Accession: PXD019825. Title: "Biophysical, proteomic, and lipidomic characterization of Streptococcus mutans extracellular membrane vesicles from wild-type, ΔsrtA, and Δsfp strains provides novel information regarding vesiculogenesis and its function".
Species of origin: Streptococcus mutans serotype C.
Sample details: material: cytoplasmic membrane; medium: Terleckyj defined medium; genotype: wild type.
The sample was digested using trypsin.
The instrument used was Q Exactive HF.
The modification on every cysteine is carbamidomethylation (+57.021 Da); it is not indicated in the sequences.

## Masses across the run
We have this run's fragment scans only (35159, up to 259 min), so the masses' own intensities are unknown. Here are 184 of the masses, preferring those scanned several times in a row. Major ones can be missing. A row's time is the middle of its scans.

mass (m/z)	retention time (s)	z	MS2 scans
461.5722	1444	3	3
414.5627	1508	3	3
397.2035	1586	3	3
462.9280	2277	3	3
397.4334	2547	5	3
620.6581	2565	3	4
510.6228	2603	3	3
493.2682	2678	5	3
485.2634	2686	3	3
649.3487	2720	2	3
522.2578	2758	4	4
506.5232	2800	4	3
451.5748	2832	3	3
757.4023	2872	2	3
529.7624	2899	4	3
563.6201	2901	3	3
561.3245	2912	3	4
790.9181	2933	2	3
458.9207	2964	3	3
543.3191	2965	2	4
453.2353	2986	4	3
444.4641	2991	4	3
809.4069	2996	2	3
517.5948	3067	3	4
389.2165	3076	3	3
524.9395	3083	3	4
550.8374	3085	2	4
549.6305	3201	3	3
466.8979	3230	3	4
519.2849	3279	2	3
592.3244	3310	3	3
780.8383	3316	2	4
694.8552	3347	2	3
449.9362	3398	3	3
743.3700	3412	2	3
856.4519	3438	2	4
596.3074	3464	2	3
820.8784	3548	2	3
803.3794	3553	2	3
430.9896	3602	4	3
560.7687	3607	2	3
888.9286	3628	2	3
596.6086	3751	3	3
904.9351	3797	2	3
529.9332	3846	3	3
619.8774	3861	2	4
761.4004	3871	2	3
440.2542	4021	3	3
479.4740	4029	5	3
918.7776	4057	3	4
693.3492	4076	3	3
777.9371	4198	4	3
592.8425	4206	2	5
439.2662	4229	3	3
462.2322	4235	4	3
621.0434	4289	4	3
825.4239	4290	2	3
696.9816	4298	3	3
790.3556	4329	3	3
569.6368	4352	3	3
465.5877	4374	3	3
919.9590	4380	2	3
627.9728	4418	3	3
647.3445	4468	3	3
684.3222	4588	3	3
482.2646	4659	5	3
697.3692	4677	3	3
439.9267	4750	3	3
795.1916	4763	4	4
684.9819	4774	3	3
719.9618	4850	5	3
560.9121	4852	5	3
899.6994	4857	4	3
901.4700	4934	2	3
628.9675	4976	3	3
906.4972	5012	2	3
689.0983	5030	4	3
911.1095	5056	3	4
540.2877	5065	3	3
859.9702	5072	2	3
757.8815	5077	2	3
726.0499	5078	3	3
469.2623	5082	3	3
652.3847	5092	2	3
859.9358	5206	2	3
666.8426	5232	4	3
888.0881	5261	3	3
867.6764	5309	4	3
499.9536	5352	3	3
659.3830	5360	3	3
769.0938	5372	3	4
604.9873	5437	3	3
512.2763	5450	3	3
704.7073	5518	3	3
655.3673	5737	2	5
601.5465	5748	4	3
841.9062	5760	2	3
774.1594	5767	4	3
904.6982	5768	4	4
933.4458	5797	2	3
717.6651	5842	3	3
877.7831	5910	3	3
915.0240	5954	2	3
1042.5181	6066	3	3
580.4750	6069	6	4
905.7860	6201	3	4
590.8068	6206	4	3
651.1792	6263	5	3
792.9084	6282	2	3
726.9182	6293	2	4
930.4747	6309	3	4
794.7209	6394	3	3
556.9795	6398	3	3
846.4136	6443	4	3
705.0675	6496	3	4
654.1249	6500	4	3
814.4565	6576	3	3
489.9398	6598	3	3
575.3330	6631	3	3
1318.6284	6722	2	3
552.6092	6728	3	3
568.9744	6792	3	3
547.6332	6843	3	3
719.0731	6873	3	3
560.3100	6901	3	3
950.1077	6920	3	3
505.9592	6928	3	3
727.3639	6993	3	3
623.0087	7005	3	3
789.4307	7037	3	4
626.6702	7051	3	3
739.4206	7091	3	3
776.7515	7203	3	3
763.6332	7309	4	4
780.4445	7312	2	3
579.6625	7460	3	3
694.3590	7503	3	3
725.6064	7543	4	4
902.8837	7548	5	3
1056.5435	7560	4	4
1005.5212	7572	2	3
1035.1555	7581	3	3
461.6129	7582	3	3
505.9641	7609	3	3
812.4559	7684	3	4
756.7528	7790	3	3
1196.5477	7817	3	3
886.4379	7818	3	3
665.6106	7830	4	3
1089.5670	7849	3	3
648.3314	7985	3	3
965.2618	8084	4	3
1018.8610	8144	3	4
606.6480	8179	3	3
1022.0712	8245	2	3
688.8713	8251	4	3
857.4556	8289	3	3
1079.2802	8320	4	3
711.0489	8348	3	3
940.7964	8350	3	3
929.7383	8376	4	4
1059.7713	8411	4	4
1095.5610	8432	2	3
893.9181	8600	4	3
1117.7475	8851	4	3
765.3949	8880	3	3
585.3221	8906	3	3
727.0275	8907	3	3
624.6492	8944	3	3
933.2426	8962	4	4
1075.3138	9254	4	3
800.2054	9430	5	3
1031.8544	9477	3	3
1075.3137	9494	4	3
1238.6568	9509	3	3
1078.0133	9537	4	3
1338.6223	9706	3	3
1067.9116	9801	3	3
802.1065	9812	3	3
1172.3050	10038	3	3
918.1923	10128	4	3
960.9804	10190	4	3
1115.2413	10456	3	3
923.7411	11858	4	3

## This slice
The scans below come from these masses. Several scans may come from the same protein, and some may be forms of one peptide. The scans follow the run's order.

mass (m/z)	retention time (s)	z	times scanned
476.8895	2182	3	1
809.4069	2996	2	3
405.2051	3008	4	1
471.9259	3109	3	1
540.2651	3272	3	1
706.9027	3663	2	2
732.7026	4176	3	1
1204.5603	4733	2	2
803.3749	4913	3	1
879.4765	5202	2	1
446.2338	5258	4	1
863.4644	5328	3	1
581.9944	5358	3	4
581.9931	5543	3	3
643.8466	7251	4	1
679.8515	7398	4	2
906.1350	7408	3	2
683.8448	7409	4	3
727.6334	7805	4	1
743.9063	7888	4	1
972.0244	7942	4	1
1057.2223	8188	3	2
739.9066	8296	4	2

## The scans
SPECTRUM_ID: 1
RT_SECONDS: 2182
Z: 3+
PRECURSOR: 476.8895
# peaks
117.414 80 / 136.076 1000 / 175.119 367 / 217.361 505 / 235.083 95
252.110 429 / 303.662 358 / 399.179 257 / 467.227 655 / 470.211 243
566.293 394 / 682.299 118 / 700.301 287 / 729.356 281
Shortlist:
1) NHFATEYVYER (99%)
Fragment annotation: y(1) (175.119) | y(3) (467.227) | y(4) (566.293) | y(5) (729.356) | b(2) (252.110) | b(3) (399.179) | b(4) (470.211) | b(6) (700.301) | b(2)-NH3 (235.083) | b(6)-H2O (682.299) | immonium Y (136.076)

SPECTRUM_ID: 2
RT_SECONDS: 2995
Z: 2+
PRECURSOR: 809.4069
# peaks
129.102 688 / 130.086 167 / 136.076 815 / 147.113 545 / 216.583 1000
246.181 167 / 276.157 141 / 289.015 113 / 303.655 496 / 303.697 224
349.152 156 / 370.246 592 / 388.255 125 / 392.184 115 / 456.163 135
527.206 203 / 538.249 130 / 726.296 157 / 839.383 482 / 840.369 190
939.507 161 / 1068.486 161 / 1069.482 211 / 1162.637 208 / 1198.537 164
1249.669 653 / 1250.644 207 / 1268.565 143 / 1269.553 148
Shortlist:
1) CSAHAAQILYDAAVK (99%)
Fragment annotation: y(1) (147.113) | y(2) (246.181) | y(4) (388.255) | y(11) (1162.637) | b(4) (456.163) | b(5) (527.206) | b(7) (726.296) | b(8) (839.383) | y(1)-H2O (129.102) | y(1)-NH3 (130.086) | y(4)-H2O (370.246) | LYD internal (392.184) | immonium Y (136.076)

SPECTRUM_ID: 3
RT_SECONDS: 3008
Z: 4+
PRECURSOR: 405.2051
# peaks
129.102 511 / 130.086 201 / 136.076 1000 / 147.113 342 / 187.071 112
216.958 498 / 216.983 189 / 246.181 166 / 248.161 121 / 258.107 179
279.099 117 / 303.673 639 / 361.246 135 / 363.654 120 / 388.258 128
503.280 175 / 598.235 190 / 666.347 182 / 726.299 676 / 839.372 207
Same neutral mass as scan 2, in a different charge state and at about the same time. The peaks in common include that scan's b(7), b(8), y(1), y(2) and y(4).
Shortlist:
1) CSAHAAQILYDAAVK (99%)
Fragment annotation: y(1) (147.113) | y(2) (246.181) | y(4) (388.258) | y(5) (503.280) | y(6) (666.347) | b(6) (598.235) | b(7) (726.299) | b(7)(2+) (363.654) | b(8) (839.372) | y(1)-H2O (129.102) | y(1)-NH3 (130.086) | DA internal (187.071) | DAA internal (258.107) | YD internal (279.099) | immonium Y (136.076)

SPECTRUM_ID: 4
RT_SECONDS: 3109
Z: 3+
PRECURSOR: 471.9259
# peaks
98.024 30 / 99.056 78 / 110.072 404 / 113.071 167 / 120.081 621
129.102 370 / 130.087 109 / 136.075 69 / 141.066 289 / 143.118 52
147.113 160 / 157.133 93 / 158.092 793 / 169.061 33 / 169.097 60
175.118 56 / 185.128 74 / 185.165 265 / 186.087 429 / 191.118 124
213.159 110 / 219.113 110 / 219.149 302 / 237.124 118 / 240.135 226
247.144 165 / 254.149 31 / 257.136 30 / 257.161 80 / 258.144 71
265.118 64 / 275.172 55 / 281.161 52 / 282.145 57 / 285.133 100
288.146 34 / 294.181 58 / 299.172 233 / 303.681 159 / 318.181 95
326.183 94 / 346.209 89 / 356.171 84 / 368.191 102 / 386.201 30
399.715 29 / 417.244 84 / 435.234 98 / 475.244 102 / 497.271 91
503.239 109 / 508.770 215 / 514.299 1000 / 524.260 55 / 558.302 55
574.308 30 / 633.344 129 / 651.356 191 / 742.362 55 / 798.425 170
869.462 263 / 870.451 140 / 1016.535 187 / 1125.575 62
Shortlist:
1) NAIVFAFHPAAQK (99%)
Fragment annotation: y(1) (147.113) | y(2) (275.172) | y(3) (346.209) | y(4) (417.244) | y(5) (514.299) | y(6) (651.356) | y(6)(2+) (326.183) | y(7) (798.425) | y(7)(2+) (399.715) | y(8) (869.462) | y(8)(2+) (435.234) | y(9) (1016.535) | y(9)(2+) (508.770) | y(10)(2+) (558.302) | b(2) (186.087) | b(3) (299.172) | y(1)-H2O (129.102) | y(1)-NH3 (130.087) | y(2)-H2O (257.161) | y(2)-NH3 (258.144) | y(5)-NH3 (497.271) | b(2)-NH3 (169.061) | b(3)-H2O (281.161) | b(3)-NH3 (282.145) | a(2) (158.092) | AI-CO internal (157.133) | PA internal (169.097) | AI internal (185.128) | IV-CO internal (185.165) | FA-CO internal (191.118) | IV internal (213.159) | FA internal (219.113) | VF-CO internal (219.149) | PAA internal (240.135) | VF internal (247.144) | FH internal (285.133) | VFA internal (318.181) | AFH internal (356.171) | PAAQ internal (368.191) | FAFH internal (503.239) | immonium H (110.072) | immonium F (120.081)

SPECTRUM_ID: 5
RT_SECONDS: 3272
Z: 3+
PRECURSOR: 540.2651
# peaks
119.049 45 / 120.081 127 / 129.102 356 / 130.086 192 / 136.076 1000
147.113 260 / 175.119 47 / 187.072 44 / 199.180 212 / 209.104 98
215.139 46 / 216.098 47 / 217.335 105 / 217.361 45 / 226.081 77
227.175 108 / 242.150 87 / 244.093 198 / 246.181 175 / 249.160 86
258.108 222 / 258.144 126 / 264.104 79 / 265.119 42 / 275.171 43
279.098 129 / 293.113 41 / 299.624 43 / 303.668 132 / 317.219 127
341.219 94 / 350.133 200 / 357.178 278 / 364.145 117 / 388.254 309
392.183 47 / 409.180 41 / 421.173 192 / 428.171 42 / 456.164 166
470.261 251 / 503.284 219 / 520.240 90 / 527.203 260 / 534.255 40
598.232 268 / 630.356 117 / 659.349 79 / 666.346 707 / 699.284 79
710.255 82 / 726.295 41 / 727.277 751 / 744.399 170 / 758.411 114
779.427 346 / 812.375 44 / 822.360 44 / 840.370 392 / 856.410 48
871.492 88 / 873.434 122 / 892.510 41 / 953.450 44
Compared with scan 2, this peptide measures about 0.97 Da heavier. Recurring here: scan 2's b(4), b(5), y(1), y(2) and y(4). Moved by the same mass: scan 2's b(7) to 727.277, b(8) to 840.370.
Shortlist:
1) CSAHAAQ[+0.9840]ILYDAAVK (99%)
Fragment annotation: y(1) (147.113) | y(2) (246.181) | y(3) (317.219) | y(4) (388.254) | y(5) (503.284) | y(6) (666.346) | y(7) (779.427) | y(8) (892.510) | b(4) (456.164) | b(5) (527.203) | b(5)(2+) (264.104) | b(6) (598.232) | b(6)(2+) (299.624) | b(7) (727.277) | b(7)(2+) (364.145) | b(8) (840.370) | b(9) (953.450) | y(1)-H2O (129.102) | y(1)-NH3 (130.086) | b(7)-NH3 (710.255) | b(8)-H2O (822.360) | a(4) (428.171) | a(7) (699.284) | a(8) (812.375) | DA internal (187.072) | IL-CO internal (199.180) | AH internal (209.104) | IL internal (227.175) | AAV internal (242.150) | DAA internal (258.108) | YD internal (279.098) | YDA internal (350.133) | DAAV internal (357.178) | LYD internal (392.183) | HAAQ[+0.9840] internal (409.180) | YDAA internal (421.173) | immonium Y (136.076)

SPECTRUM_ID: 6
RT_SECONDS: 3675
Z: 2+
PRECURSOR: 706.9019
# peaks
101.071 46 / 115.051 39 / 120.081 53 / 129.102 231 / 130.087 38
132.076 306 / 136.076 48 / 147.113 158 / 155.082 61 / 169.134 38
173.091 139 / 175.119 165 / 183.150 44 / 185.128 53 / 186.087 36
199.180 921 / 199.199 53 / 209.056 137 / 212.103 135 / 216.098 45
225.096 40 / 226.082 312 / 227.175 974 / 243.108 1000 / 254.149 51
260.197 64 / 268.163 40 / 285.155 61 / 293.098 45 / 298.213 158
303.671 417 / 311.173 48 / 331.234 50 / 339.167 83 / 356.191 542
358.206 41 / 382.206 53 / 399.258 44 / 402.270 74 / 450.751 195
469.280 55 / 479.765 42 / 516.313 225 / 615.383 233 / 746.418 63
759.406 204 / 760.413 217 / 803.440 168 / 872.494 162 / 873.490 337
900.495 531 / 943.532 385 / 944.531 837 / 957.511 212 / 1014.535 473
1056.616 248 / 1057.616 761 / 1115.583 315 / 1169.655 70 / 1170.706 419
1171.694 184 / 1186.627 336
Shortlist:
1) ILATGGPGMVNAALK (99%)
Fragment annotation: y(1) (147.113) | y(2) (260.197) | y(3) (331.234) | y(4) (402.270) | y(5) (516.313) | y(6) (615.383) | y(7) (746.418) | y(8) (803.440) | y(9) (900.495) | y(9)(2+) (450.751) | y(10) (957.511) | y(11) (1014.535) | y(12) (1115.583) | y(13) (1186.627) | b(2) (227.175) | b(3) (298.213) | b(4) (399.258) | y(1)-H2O (129.102) | y(1)-NH3 (130.087) | a(2) (199.180) | GGP internal (212.103) | TGG internal (216.098) | VNA internal (285.155) | VNAA internal (356.191)

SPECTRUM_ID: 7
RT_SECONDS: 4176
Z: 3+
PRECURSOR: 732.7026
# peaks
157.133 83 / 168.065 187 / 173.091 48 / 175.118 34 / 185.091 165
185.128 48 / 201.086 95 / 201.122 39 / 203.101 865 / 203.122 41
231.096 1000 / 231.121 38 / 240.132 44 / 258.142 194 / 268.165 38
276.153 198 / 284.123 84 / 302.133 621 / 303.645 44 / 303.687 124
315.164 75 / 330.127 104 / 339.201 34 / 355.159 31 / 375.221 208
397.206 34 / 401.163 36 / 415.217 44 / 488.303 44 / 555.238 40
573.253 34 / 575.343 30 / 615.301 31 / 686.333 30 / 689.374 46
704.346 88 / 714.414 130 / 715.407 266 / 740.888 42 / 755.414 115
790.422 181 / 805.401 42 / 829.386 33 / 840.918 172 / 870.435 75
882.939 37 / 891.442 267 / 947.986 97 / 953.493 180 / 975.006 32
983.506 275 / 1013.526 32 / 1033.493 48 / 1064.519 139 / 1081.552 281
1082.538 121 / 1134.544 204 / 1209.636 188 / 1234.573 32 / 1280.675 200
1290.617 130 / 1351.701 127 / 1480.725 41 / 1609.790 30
Shortlist:
1) TEALTAEEAAKQYTNSLVEK (99%)
Fragment annotation: y(2) (276.153) | y(3) (375.221) | y(4) (488.303) | y(5) (575.343) | y(6) (689.374) | y(7) (790.422) | y(8) (953.493) | y(9) (1081.552) | y(10) (1209.636) | y(11) (1280.675) | y(12) (1351.701) | y(13)(2+) (740.888) | y(14) (1609.790) | y(14)(2+) (805.401) | y(15)(2+) (840.918) | y(16)(2+) (891.442) | y(17)(2+) (947.986) | y(18)(2+) (983.506) | b(2) (231.096) | b(3) (302.133) | b(4) (415.217) | y(2)-H2O (258.142) | y(9)-NH3 (1064.519) | y(16)-NH3(2+) (882.939) | y(18)-NH3(2+) (975.006) | b(3)-H2O (284.123) | b(4)-H2O (397.206) | a(2) (203.101) | AL-CO internal (157.133) | TA internal (173.091) | AL internal (185.128) | EA internal (201.086) | SL internal (201.122) | NSL internal (315.164) | AEE internal (330.127) | AEEA internal (401.163)

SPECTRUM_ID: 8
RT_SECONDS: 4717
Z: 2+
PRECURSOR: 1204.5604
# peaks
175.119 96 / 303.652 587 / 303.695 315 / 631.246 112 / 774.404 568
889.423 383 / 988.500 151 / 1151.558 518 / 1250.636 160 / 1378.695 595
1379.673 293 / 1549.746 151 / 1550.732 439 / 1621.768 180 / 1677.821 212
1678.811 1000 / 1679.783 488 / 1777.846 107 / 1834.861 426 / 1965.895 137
Shortlist:
1) SGNPSMGVGAGN[+0.9840]GAVYVDATANLER (95%)
Fragment annotation: y(1) (175.119) | y(7) (774.404) | y(8) (889.423) | y(9) (988.500) | y(10) (1151.558) | y(11) (1250.636) | y(13) (1378.695) | y(15) (1550.732) | y(16) (1621.768) | y(17) (1678.811) | y(18) (1777.846) | y(19) (1834.861) | y(20) (1965.895) | b(7) (631.246)

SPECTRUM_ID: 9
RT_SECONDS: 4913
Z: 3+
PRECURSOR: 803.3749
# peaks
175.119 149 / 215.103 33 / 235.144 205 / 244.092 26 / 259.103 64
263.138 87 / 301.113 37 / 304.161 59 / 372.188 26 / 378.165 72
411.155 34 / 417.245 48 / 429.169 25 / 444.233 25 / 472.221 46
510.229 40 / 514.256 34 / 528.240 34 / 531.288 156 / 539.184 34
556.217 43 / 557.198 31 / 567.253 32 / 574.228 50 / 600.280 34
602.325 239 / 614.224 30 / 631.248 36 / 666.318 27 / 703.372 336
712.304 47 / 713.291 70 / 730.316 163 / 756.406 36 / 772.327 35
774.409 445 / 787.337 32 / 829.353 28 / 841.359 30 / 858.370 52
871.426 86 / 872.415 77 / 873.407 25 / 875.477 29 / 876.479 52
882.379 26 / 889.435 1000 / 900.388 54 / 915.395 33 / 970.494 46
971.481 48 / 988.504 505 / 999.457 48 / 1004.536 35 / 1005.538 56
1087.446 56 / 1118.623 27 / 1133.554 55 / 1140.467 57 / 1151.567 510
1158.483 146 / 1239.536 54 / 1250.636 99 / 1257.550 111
The same neutral mass as scan 8, at another charge, but 3 min later. Shared peaks include that scan's b(7), y(1), y(7), y(8), y(9), y(10) and y(11).
Shortlist:
1) SGNPSMGVGAGN[+0.9840]GAVYVDATANLER (95%)
Fragment annotation: y(1) (175.119) | y(2) (304.161) | y(3) (417.245) | y(4) (531.288) | y(5) (602.325) | y(6) (703.372) | y(7) (774.409) | y(8) (889.435) | y(9) (988.504) | y(10) (1151.567) | y(11) (1250.636) | b(3) (259.103) | b(6) (574.228) | b(7) (631.248) | b(8) (730.316) | b(9) (787.337) | b(10) (858.370) | b(11) (915.395) | b(13) (1087.446) | b(14) (1158.483) | b(15) (1257.550) | y(4)-NH3 (514.256) | y(8)-H2O (871.426) | y(8)-NH3 (872.415) | y(9)-H2O (970.494) | y(9)-NH3 (971.481) | y(10)-H2O (1133.554) | b(6)-H2O (556.217) | b(6)-NH3 (557.198) | b(7)-NH3 (614.224) | b(8)-H2O (712.304) | b(8)-NH3 (713.291) | b(14)-H2O (1140.467) | b(15)-H2O (1239.536) | VD internal (215.103) | VY-CO internal (235.144) | AGN[+0.9840] internal (244.092) | VY internal (263.138) | GAGN[+0.9840] internal (301.113) | YVD internal (378.165) | PSMGV internal (472.221)

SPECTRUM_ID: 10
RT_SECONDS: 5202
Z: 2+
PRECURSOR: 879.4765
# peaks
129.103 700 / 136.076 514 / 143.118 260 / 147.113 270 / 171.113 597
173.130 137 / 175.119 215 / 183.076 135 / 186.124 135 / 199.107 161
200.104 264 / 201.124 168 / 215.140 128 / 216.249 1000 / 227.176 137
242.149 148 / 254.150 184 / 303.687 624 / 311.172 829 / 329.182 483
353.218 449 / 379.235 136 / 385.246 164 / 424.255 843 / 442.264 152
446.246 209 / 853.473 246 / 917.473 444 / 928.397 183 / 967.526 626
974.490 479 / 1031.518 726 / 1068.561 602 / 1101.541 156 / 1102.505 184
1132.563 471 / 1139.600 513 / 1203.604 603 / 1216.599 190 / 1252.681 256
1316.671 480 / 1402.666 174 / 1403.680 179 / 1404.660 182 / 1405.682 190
Shortlist:
1) GIASILATGGPGM[+15.9949]VN[+0.9840]AALK (85%)
2) another sequence or form (15%)
Fragment annotation: y(1) (147.113) | y(9) (917.473) | y(10) (974.490) | y(11) (1031.518) | y(12) (1132.563) | y(13) (1203.604) | y(14) (1316.671) | b(2) (171.113) | b(3) (242.149) | b(4) (329.182) | b(5) (442.264) | y(1)-H2O (129.103) | y(4)-NH3 (385.246) | y(9)-CH4SO (853.473) | y(12)-CH4SO (1068.561) | y(13)-CH4SO (1139.600) | y(14)-CH4SO (1252.681) | b(4)-H2O (311.172) | b(5)-H2O (424.255) | a(2) (143.118) | SI internal (201.124) | IL internal (227.176)

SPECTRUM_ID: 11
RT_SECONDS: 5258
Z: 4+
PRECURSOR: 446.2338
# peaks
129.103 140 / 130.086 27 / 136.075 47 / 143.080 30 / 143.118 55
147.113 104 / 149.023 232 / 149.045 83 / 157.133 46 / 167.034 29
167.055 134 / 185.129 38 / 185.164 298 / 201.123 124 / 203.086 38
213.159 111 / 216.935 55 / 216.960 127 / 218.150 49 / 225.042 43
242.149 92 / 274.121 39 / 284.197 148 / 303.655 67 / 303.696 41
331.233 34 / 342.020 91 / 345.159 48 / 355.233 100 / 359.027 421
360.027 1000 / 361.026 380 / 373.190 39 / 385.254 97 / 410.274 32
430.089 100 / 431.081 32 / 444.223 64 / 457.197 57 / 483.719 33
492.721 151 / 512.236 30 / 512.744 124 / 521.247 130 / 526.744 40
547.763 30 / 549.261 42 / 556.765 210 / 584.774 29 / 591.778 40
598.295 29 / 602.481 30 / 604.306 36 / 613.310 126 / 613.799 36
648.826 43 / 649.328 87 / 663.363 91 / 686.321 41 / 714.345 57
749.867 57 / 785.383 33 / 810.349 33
Shortlist:
1) IVAAMALAGSEASLQLAK, carrying a calcium ion in place of two protons (+37.947 Da) at an undetermined site (90%)
Fragment annotation: y(1) (147.113) | y(2) (218.150) | y(3) (331.233) | y(10)(2+) (521.247) | y(11)(2+) (556.765) | y(12)(2+) (613.310) | y(13)(2+) (648.826) | y(14)(2+) (714.345) | y(15)(2+) (749.867) | y(16)(2+) (785.383) | b(2) (213.159) | b(3) (284.197) | b(4) (355.233) | y(1)-H2O (129.103) | y(1)-NH3 (130.086) | y(2)-NH3 (201.123) | y(10)-H2O(2+) (512.236) | y(11)-H2O(2+) (547.763) | y(12)-H2O(2+) (604.306) | a(2) (185.164) | VAA internal (242.149) | AAM internal (274.121) | AAMA internal (345.159) | VAAM internal (373.190)

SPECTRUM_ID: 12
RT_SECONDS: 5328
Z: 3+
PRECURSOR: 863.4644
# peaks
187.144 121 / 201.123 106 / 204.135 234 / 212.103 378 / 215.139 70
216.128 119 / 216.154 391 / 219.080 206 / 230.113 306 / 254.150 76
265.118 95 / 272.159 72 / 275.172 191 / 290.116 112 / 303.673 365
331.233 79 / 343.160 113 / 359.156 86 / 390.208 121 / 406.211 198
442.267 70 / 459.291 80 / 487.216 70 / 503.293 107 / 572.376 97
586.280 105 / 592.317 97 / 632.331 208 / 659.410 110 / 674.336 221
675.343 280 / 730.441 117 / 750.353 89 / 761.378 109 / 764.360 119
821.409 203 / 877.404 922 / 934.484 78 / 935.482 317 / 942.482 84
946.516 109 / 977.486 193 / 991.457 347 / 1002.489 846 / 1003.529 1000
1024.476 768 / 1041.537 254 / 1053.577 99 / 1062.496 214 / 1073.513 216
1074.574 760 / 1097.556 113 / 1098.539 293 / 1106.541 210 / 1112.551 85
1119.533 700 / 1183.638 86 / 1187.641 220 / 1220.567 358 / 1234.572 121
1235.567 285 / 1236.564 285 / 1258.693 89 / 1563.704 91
Shortlist:
1) TQEQVDKIVAAM[+15.9949]ALAGSEASLQLAK (90%)
Fragment annotation: y(3) (331.233) | y(4) (459.291) | y(5) (572.376) | y(6) (659.410) | y(7) (730.441) | y(9) (946.516) | y(10) (1003.529) | y(11) (1074.574) | y(12) (1187.641) | y(13) (1258.693) | b(2) (230.113) | b(3) (359.156) | b(4) (487.216) | b(5) (586.280) | b(8) (942.482) | b(9) (1041.537) | b(11) (1183.638) | b(11)(2+) (592.317) | y(2)-NH3 (201.123) | y(4)-NH3 (442.267) | b(2)-H2O (212.103) | ASL-H2O internal (254.150) | ASL internal (272.159) | AAM[+15.9949] internal (290.116) | QVD internal (343.160)

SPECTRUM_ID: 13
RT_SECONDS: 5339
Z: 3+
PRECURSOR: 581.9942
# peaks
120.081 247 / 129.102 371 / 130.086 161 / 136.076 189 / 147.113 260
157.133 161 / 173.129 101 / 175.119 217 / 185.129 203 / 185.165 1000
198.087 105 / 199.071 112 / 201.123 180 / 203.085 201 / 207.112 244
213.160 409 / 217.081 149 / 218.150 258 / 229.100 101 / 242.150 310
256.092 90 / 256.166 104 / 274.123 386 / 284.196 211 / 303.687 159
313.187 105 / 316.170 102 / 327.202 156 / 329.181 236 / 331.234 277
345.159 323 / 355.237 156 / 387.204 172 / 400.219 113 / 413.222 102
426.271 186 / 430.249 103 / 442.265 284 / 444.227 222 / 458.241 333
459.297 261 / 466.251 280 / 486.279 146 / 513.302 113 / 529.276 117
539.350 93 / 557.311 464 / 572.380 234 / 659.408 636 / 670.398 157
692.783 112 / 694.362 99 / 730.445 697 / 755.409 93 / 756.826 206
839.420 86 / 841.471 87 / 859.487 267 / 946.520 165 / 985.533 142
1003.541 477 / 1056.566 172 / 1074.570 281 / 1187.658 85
Against scan 11, the neutral mass is about 37.95 Da lighter. The peaks in common include scan 11's b(2), b(3), b(4), y(1), y(2) and y(3).
Shortlist:
1) IVAAMALAGSEASLQLAK (99%)
Fragment annotation: y(1) (147.113) | y(2) (218.150) | y(3) (331.234) | y(4) (459.297) | y(5) (572.380) | y(6) (659.408) | y(7) (730.445) | y(8) (859.487) | y(8)(2+) (430.249) | y(9) (946.520) | y(10) (1003.541) | y(11) (1074.570) | y(12) (1187.658) | b(2) (213.160) | b(3) (284.196) | b(4) (355.237) | b(5) (486.279) | b(6) (557.311) | b(7) (670.398) | y(1)-H2O (129.102) | y(1)-NH3 (130.086) | y(2)-NH3 (201.123) | y(4)-NH3 (442.265) | y(8)-H2O (841.471) | y(10)-H2O (985.533) | y(11)-H2O (1056.566) | y(11)-NH3(2+) (529.276) | a(2) (185.165) | AL-CO internal (157.133) | AL internal (185.129) | SE-H2O internal (199.071) | AM internal (203.085) | SE internal (217.081) | LQ internal (242.150) | ALA internal (256.166) | AAM internal (274.123) | QLA internal (313.187) | MAL internal (316.170) | SLQ internal (329.181) | AAMA internal (345.159) | AMAL internal (387.204) | ASLQ internal (400.219) | LQLA internal (426.271)

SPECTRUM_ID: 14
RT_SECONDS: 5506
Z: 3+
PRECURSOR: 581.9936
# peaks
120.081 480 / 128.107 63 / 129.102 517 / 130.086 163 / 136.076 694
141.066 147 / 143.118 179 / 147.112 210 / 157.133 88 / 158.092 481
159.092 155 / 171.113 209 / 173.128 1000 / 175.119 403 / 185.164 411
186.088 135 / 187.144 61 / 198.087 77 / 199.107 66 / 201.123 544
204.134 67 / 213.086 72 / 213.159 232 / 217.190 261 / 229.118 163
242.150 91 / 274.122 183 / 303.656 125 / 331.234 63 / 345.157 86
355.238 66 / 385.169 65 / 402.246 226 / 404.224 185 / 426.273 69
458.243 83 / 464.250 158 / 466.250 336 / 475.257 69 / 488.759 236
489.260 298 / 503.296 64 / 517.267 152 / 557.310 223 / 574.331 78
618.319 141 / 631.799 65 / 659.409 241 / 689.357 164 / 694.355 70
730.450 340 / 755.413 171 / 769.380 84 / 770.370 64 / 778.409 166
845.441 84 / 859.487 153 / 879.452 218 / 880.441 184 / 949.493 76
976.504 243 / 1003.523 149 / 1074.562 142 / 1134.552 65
Same precursor as scan 13, but 3 min later. Shared peaks include scan 13's b(2), b(4), b(6), y(1), y(3), y(6), y(7) and y(8).
Shortlist:
1) IVAAMALAGSEASLQLAK (99%)
Fragment annotation: y(1) (147.112) | y(3) (331.234) | y(6) (659.409) | y(7) (730.450) | y(8) (859.487) | b(2) (213.159) | b(4) (355.238) | b(6) (557.310) | y(1)-H2O (129.102) | y(1)-NH3 (130.086) | y(2)-NH3 (201.123) | a(2) (185.164) | VAA internal (242.150) | AAM internal (274.122) | AAMA internal (345.157) | LQLA internal (426.273)

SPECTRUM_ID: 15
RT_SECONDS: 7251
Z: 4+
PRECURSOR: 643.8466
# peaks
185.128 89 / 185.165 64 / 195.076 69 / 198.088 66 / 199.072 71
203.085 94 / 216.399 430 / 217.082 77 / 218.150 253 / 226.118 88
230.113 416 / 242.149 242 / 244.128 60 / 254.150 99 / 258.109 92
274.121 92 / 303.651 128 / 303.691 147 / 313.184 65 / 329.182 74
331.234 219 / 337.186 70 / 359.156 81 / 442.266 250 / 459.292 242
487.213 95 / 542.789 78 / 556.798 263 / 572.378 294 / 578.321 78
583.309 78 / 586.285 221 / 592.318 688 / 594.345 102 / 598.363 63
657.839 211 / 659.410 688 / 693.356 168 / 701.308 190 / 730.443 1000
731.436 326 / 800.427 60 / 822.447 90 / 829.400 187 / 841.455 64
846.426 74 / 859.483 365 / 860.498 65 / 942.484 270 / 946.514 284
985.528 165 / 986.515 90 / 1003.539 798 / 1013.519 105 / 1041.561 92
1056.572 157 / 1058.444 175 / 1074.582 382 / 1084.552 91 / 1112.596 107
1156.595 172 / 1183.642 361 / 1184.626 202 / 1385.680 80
Against scan 12, this peptide measures about 16.01 Da lighter. Shared peaks include scan 12's y(3), y(4), y(5), y(6), y(7), y(9), y(10) and y(11).
Shortlist:
1) TQEQVDKIVAAMALAGSEASLQLAK (99%)
Fragment annotation: y(2) (218.150) | y(3) (331.234) | y(4) (459.292) | y(5) (572.378) | y(6) (659.410) | y(7) (730.443) | y(8) (859.483) | y(9) (946.514) | y(10) (1003.539) | y(11) (1074.582) | y(12)(2+) (594.345) | b(2) (230.113) | b(3) (359.156) | b(4) (487.213) | b(5) (586.285) | b(6) (701.308) | b(7) (829.400) | b(8) (942.484) | b(9) (1041.561) | b(10) (1112.596) | b(10)(2+) (556.798) | b(11) (1183.642) | b(11)(2+) (592.318) | b(12)(2+) (657.839) | b(13)(2+) (693.356) | y(4)-NH3 (442.266) | y(10)-H2O (985.528) | y(10)-NH3 (986.515) | y(11)-H2O (1056.572) | b(11)-H2O(2+) (583.309) | AL internal (185.128) | SE-H2O internal (199.072) | AM internal (203.085) | SE internal (217.082) | LQ internal (242.149) | DK internal (244.128) | QE internal (258.109) | AAM internal (274.121) | QLA internal (313.184) | SLQ internal (329.182)

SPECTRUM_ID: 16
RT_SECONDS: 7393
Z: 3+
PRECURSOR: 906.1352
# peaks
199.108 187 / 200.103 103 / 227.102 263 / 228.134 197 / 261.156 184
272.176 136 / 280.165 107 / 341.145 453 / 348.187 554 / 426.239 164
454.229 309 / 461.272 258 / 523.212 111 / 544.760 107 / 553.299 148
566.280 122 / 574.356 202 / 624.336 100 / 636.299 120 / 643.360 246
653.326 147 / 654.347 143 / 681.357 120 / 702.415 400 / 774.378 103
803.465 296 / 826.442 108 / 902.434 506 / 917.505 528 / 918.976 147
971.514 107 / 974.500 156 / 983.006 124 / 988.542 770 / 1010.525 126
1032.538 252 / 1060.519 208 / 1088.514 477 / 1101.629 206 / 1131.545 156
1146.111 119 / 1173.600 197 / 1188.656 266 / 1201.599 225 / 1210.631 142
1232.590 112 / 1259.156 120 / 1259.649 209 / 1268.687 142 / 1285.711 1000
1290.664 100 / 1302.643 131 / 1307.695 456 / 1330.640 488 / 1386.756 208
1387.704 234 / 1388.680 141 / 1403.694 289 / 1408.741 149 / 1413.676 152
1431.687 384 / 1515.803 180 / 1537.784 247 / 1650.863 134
Shortlist:
1) AGAPENIVQWIETPSIANTGALISNK with a sodium ion in place of a proton (+21.982 Da) (unlocalised) (90%)
Fragment annotation: y(2) (261.156) | y(3) (348.187) | y(4) (461.272) | y(5) (574.356) | y(7) (702.415) | y(8) (803.465) | y(9) (917.505) | y(10) (988.542) | y(11) (1101.629) | y(12) (1188.656) | y(13) (1285.711) | y(13)(2+) (643.360) | y(14) (1386.756) | y(15) (1537.784) | y(16) (1650.863) | y(17)(2+) (918.976) | y(18)(2+) (983.006) | y(19)(2+) (1032.538) | y(21)(2+) (1146.111) | y(22)(2+) (1210.631) | y(23)(2+) (1259.156) | b(3) (200.103) | b(7) (653.326) | b(12) (1330.640) | b(13) (1431.687) | y(10)-NH3 (971.514) | y(13)-NH3 (1268.687) | y(18)-NH3(2+) (974.500) | b(6)-NH3 (523.212) | b(7)-NH3 (636.299) | b(13)-H2O (1413.676) | a(12) (1302.643) | a(13) (1403.694) | TP internal (199.108) | PE internal (227.102) | NI internal (228.134) | PEN internal (341.145) | PENI internal (454.229) | PENIV internal (553.299) | PENIVQ internal (681.357) | y(23)(2+) 13C (1259.649)

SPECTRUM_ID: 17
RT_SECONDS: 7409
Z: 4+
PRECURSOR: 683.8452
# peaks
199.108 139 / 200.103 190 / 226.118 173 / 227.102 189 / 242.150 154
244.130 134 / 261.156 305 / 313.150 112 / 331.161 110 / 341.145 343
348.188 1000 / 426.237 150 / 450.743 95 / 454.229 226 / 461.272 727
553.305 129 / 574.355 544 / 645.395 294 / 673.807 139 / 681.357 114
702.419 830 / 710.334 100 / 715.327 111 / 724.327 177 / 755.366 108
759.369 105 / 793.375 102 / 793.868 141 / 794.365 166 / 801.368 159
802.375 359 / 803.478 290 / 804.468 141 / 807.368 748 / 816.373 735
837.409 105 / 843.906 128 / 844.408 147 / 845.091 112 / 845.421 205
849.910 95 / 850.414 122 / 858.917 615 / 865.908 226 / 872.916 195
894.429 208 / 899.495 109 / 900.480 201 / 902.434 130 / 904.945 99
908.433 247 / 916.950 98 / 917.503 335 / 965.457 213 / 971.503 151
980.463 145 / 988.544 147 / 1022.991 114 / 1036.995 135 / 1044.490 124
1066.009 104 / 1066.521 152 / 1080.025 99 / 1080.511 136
Shortlist:
1) AGAPENIVQWIETPSIANTGALISNK + a calcium ion in place of two protons (+37.947 Da) (site open) (40%)
2) another sequence or form (60%)
Fragment annotation: y(2) (261.156) | y(3) (348.188) | y(4) (461.272) | y(5) (574.355) | y(6) (645.395) | y(7) (702.419) | y(9) (917.503) | y(10) (988.544) | b(3) (200.103) | b(10) (1066.521) | y(2)-NH3 (244.130) | y(3)-NH3 (331.161) | y(9)-H2O (899.495) | y(9)-NH3 (900.480) | y(9)-NH3(2+) (450.743) | GAP internal (226.118) | GAL internal (242.150) | PEN internal (341.145) | PENI internal (454.229) | PENIVQ internal (681.357)

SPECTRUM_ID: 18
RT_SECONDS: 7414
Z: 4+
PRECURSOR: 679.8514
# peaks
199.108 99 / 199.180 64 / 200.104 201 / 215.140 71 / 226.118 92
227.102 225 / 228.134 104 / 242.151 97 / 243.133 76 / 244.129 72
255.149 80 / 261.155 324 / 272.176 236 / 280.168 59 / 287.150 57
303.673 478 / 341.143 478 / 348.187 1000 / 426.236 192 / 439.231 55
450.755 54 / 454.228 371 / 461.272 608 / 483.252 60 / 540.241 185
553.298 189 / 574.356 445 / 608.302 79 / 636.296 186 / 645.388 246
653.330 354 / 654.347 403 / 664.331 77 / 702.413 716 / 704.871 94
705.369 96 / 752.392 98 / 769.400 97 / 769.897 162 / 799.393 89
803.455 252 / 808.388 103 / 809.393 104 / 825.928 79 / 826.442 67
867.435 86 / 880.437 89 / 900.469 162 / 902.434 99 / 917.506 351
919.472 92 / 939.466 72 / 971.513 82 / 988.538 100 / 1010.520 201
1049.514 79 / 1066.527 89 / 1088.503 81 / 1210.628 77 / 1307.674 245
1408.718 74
The same neutral mass and time as scan 16, whose y(3), y(4), y(5), y(7), y(8), y(9), y(10) and y(22)(2+) are here too. So it is probably the same peptide, though this scan can't settle it alone.
Shortlist: unknown

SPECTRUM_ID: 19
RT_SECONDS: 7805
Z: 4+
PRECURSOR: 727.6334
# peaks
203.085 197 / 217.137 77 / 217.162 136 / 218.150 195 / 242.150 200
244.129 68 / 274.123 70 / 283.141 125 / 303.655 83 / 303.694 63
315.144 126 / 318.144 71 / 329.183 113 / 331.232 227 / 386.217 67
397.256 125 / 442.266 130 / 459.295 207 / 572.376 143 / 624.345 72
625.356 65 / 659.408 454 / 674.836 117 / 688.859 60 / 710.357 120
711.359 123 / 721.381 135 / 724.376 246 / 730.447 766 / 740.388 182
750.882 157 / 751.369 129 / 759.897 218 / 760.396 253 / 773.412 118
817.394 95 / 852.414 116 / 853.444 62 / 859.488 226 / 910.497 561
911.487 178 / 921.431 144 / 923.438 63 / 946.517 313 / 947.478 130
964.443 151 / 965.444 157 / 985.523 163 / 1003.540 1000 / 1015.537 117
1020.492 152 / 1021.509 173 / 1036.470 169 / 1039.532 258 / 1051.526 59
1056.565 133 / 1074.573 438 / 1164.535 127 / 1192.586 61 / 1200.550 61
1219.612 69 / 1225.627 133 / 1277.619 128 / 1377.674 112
Relative to scan 15, the neutral mass is about 335.15 Da heavier. The peaks in common include that scan's y(4), y(5), y(6), y(7), y(8), y(9), y(10) and y(11). Moved by the same mass, divided by the ion's charge: scan 15's b(5) to 921.431 (b(8) here), b(6) to 1036.470 (b(9) here), b(7) to 1164.535 (b(10) here), b(8) to 1277.619 (b(11) here), b(10)(2+) to 724.376 (b(13)(2+) here).
Shortlist:
1) ATYTQEQVDKIVAAMALAGSEASLQLAK (99%)
Fragment annotation: y(2) (218.150) | y(3) (331.232) | y(4) (459.295) | y(5) (572.376) | y(6) (659.408) | y(7) (730.447) | y(8) (859.488) | y(9) (946.517) | y(10) (1003.540) | y(11) (1074.573) | b(8) (921.431) | b(9) (1036.470) | b(10) (1164.535) | b(11) (1277.619) | b(12)(2+) (688.859) | b(13)(2+) (724.376) | b(14)(2+) (759.897) | y(4)-NH3 (442.266) | y(10)-H2O (985.523) | y(11)-H2O (1056.565) | b(3)-H2O (318.144) | b(14)-H2O(2+) (750.882) | b(14)-NH3(2+) (751.369) | b(16)-NH3(2+) (852.414) | AM internal (203.085) | LQ internal (242.150) | DK internal (244.129) | AAM internal (274.123) | SLQ internal (329.183) | b(14)(2+) 13C (760.396)

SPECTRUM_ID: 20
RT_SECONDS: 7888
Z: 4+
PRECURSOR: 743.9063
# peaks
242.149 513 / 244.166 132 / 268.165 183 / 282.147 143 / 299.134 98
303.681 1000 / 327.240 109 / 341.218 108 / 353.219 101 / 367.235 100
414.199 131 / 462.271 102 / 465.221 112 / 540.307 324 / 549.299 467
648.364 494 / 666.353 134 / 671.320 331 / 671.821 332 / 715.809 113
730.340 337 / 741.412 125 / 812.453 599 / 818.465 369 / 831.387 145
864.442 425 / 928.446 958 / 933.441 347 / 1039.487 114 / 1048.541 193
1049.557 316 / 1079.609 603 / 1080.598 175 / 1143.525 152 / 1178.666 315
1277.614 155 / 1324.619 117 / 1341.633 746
Shortlist:
1) VAGSIEIAAPLGVLAGIVPTTNPTSTTM[+15.9949]FK (90%)
Fragment annotation: y(6) (730.340) | y(7) (831.387) | y(8) (928.446) | y(10) (1143.525) | y(12) (1341.633) | y(12)(2+) (671.320) | b(8) (741.412) | b(9) (812.453) | b(12) (1079.609) | b(13) (1178.666) | y(8)-CH4SO (864.442) | y(12)-NH3 (1324.619) | LAG internal (242.149) | PLG internal (268.165) | GVLA internal (341.218) | IAAP internal (353.219) | PLGV internal (367.235) | PTTN internal (414.199) | y(12)(2+) 13C (671.821)

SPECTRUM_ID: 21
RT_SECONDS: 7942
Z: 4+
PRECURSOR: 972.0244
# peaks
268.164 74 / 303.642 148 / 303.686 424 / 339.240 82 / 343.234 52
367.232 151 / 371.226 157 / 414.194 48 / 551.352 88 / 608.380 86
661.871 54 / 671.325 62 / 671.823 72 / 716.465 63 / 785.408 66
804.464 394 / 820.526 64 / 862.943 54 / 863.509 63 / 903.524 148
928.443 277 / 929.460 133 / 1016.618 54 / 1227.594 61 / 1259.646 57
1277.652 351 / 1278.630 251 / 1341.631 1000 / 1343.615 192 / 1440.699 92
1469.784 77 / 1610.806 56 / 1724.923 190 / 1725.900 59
Compared with scan 20, the neutral mass is about 912.47 Da heavier. Shared peaks include that scan's y(8), y(12) and y(12)(2+). Shifted by that mass: scan 20's b(9) to 1724.923 (b(18) here).
Shortlist:
1) TVGIIGEDKVAGSIEIAAPLGVLAGIVPTTNPTSTTM[+15.9949]FK (60%)
2) another sequence or form (40%)
Fragment annotation: y(8) (928.443) | y(12) (1341.631) | y(12)(2+) (671.325) | y(13) (1440.699) | y(15) (1610.806) | b(4) (371.226) | b(8) (785.408) | b(15) (1469.784) | b(18) (1724.923) | b(14)-H2O(2+) (661.871) | a(4) (343.234) | PLG internal (268.164) | PLGV internal (367.232) | PTTN internal (414.194) | PLGVLA internal (551.352) | y(12)(2+) 13C (671.823)

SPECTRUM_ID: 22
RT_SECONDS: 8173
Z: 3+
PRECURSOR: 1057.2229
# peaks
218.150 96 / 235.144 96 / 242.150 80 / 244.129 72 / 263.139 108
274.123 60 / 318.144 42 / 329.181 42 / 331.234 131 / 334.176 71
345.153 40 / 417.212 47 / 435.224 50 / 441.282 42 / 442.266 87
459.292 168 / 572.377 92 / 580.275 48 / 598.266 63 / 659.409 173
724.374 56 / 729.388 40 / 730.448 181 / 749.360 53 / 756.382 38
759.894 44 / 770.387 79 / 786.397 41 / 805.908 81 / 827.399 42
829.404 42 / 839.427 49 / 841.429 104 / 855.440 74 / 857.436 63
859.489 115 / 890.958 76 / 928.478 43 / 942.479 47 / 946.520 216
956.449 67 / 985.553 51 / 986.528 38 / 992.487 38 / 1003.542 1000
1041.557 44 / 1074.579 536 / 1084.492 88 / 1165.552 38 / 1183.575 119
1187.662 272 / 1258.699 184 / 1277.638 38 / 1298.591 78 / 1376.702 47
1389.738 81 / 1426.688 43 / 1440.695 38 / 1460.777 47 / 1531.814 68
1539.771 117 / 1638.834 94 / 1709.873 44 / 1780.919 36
Relative to scan 19, this peptide measures about 262.14 Da heavier. The peaks in common include that scan's y(4), y(5), y(6), y(7), y(8), y(9), y(10) and y(11). Moved by the same mass, divided by the ion's charge: that scan's b(9) to 1298.591 (b(11) here), b(10) to 1426.688 (b(12) here), b(11) to 1539.771 (b(13) here), b(13)(2+) to 855.440 (b(15)(2+) here), b(14)(2+) to 890.958 (b(16)(2+) here).
Shortlist:
1) VYATYTQEQVDKIVAAMALAGSEASLQLAK (99%)
Fragment annotation: y(2) (218.150) | y(3) (331.234) | y(4) (459.292) | y(5) (572.377) | y(6) (659.409) | y(7) (730.448) | y(8) (859.489) | y(9) (946.520) | y(10) (1003.542) | y(11) (1074.579) | y(12) (1187.662) | y(13) (1258.699) | y(14) (1389.738) | y(15) (1460.777) | y(16) (1531.814) | b(2) (263.139) | b(3) (334.176) | b(4) (435.224) | b(7) (827.399) | b(9) (1084.492) | b(11) (1298.591) | b(12) (1426.688) | b(13) (1539.771) | b(13)(2+) (770.387) | b(14) (1638.834) | b(15) (1709.873) | b(15)(2+) (855.440) | b(16) (1780.919) | b(16)(2+) (890.958) | y(4)-H2O (441.282) | y(4)-NH3 (442.266) | b(4)-H2O (417.212) | b(5)-H2O (580.275) | b(10)-H2O (1165.552) | a(2) (235.144) | LQ internal (242.150) | DK internal (244.129) | AAM internal (274.123) | SLQ internal (329.181)

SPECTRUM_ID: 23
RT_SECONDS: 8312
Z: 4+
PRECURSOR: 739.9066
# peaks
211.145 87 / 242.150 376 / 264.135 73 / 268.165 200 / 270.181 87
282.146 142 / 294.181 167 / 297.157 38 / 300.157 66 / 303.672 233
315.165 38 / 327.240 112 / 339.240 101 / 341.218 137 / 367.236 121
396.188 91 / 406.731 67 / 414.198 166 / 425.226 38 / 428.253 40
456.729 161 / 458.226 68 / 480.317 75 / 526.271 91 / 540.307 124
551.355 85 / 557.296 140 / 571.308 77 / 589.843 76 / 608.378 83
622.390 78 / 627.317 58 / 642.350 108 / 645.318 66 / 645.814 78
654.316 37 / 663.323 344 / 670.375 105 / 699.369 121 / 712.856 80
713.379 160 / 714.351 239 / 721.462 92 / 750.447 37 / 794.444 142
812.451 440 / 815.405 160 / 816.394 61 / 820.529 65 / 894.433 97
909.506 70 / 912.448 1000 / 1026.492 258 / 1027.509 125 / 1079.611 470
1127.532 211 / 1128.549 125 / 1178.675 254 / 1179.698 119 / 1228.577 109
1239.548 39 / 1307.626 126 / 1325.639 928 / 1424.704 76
Compared with scan 20, this peptide measures about 16.00 Da lighter. Recurring here: that scan's b(9), b(12) and b(13). Shifted by that mass: that scan's y(6) to 714.351, y(7) to 815.405, y(8) to 912.448, y(10) to 1127.532, y(12) to 1325.639.
Shortlist:
1) VAGSIEIAAPLGVLAGIVPTTNPTSTTMFK (99%)
Fragment annotation: y(2) (294.181) | y(3) (425.226) | y(4) (526.271) | y(5) (627.317) | y(6) (714.351) | y(7) (815.405) | y(8) (912.448) | y(8)(2+) (456.729) | y(9) (1026.492) | y(10) (1127.532) | y(11) (1228.577) | y(12) (1325.639) | y(12)(2+) (663.323) | y(13) (1424.704) | y(13)(2+) (712.856) | b(4) (315.165) | b(5) (428.253) | b(6) (557.296) | b(7) (670.375) | b(9) (812.451) | b(10) (909.506) | b(12) (1079.611) | b(13) (1178.675) | y(8)-H2O (894.433) | y(12)-H2O (1307.626) | y(12)-H2O(2+) (654.316) | b(4)-H2O (297.157) | b(9)-H2O (794.444) | PL internal (211.145) | LAG internal (242.150) | PLG internal (268.165) | LGV internal (270.181) | PTT-H2O internal (282.146) | PTT internal (300.157) | GVLA internal (341.218) | PLGV internal (367.236) | PTTN internal (414.198) | PLGVL internal (480.317) | PLGVLA internal (551.355)

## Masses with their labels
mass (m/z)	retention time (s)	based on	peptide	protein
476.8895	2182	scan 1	NHFATEYVYER	adhE
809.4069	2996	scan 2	CSAHAAQILYDAAVK	adhE
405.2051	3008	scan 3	CSAHAAQILYDAAVK	adhE
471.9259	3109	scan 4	NAIVFAFHPAAQK	adhE
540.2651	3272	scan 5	CSAHAAQ[+0.9840]ILYDAAVK	adhE
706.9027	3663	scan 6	ILATGGPGMVNAALK	adhE
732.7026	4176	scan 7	TEALTAEEAAKQYTNSLVEK	adhE
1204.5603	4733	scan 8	SGNPSMGVGAGN[+0.9840]GAVYVDATANLER	adhE
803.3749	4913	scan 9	SGNPSMGVGAGN[+0.9840]GAVYVDATANLER	adhE
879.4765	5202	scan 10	GIASILATGGPGM[+15.9949]VN[+0.9840]AALK	adhE
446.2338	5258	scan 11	IVAAMALAGSEASLQLAK with a calcium ion in place of two protons (+37.947 Da) (unlocalised)	adhE
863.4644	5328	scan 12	TQEQVDKIVAAM[+15.9949]ALAGSEASLQLAK	adhE
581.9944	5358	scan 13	IVAAMALAGSEASLQLAK	adhE
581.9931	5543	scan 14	IVAAMALAGSEASLQLAK	adhE
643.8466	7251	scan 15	TQEQVDKIVAAMALAGSEASLQLAK	adhE
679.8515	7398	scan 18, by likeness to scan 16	AGAPENIVQWIETPSIANTGALISNK, carrying a sodium ion in place of a proton (+21.982 Da) at an undetermined site	a variant or close relative of adhE
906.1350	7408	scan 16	AGAPENIVQWIETPSIANTGALISNK with a sodium ion in place of a proton (+21.982 Da); the site is not settled	a variant or close relative of adhE
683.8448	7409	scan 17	AGAPENIVQWIETPSIANTGALISNK and a calcium ion in place of two protons (+37.947 Da), position not fixed by the fragments (only a guess)	a variant or close relative of adhE, if the peptide is right
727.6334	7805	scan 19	ATYTQEQVDKIVAAMALAGSEASLQLAK	adhE
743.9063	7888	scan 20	VAGSIEIAAPLGVLAGIVPTTNPTSTTM[+15.9949]FK	adhE
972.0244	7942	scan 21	TVGIIGEDKVAGSIEIAAPLGVLAGIVPTTNPTSTTM[+15.9949]FK (uncertain)	adhE, if the peptide is right
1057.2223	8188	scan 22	VYATYTQEQVDKIVAAMALAGSEASLQLAK	adhE
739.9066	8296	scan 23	VAGSIEIAAPLGVLAGIVPTTNPTSTTMFK	adhE

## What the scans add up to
- Scans 1, 2, 3, 4, 5, 6, 7, 8, 9, 10, 11, 12, 13, 14, 15, 16, 19, 20, 22 and 23: 13 peptides of Aldehyde-alcohol dehydrogenase (adhE, A0AAX1K2M4) or of its close relatives. Scans 17 and 21 may belong here too.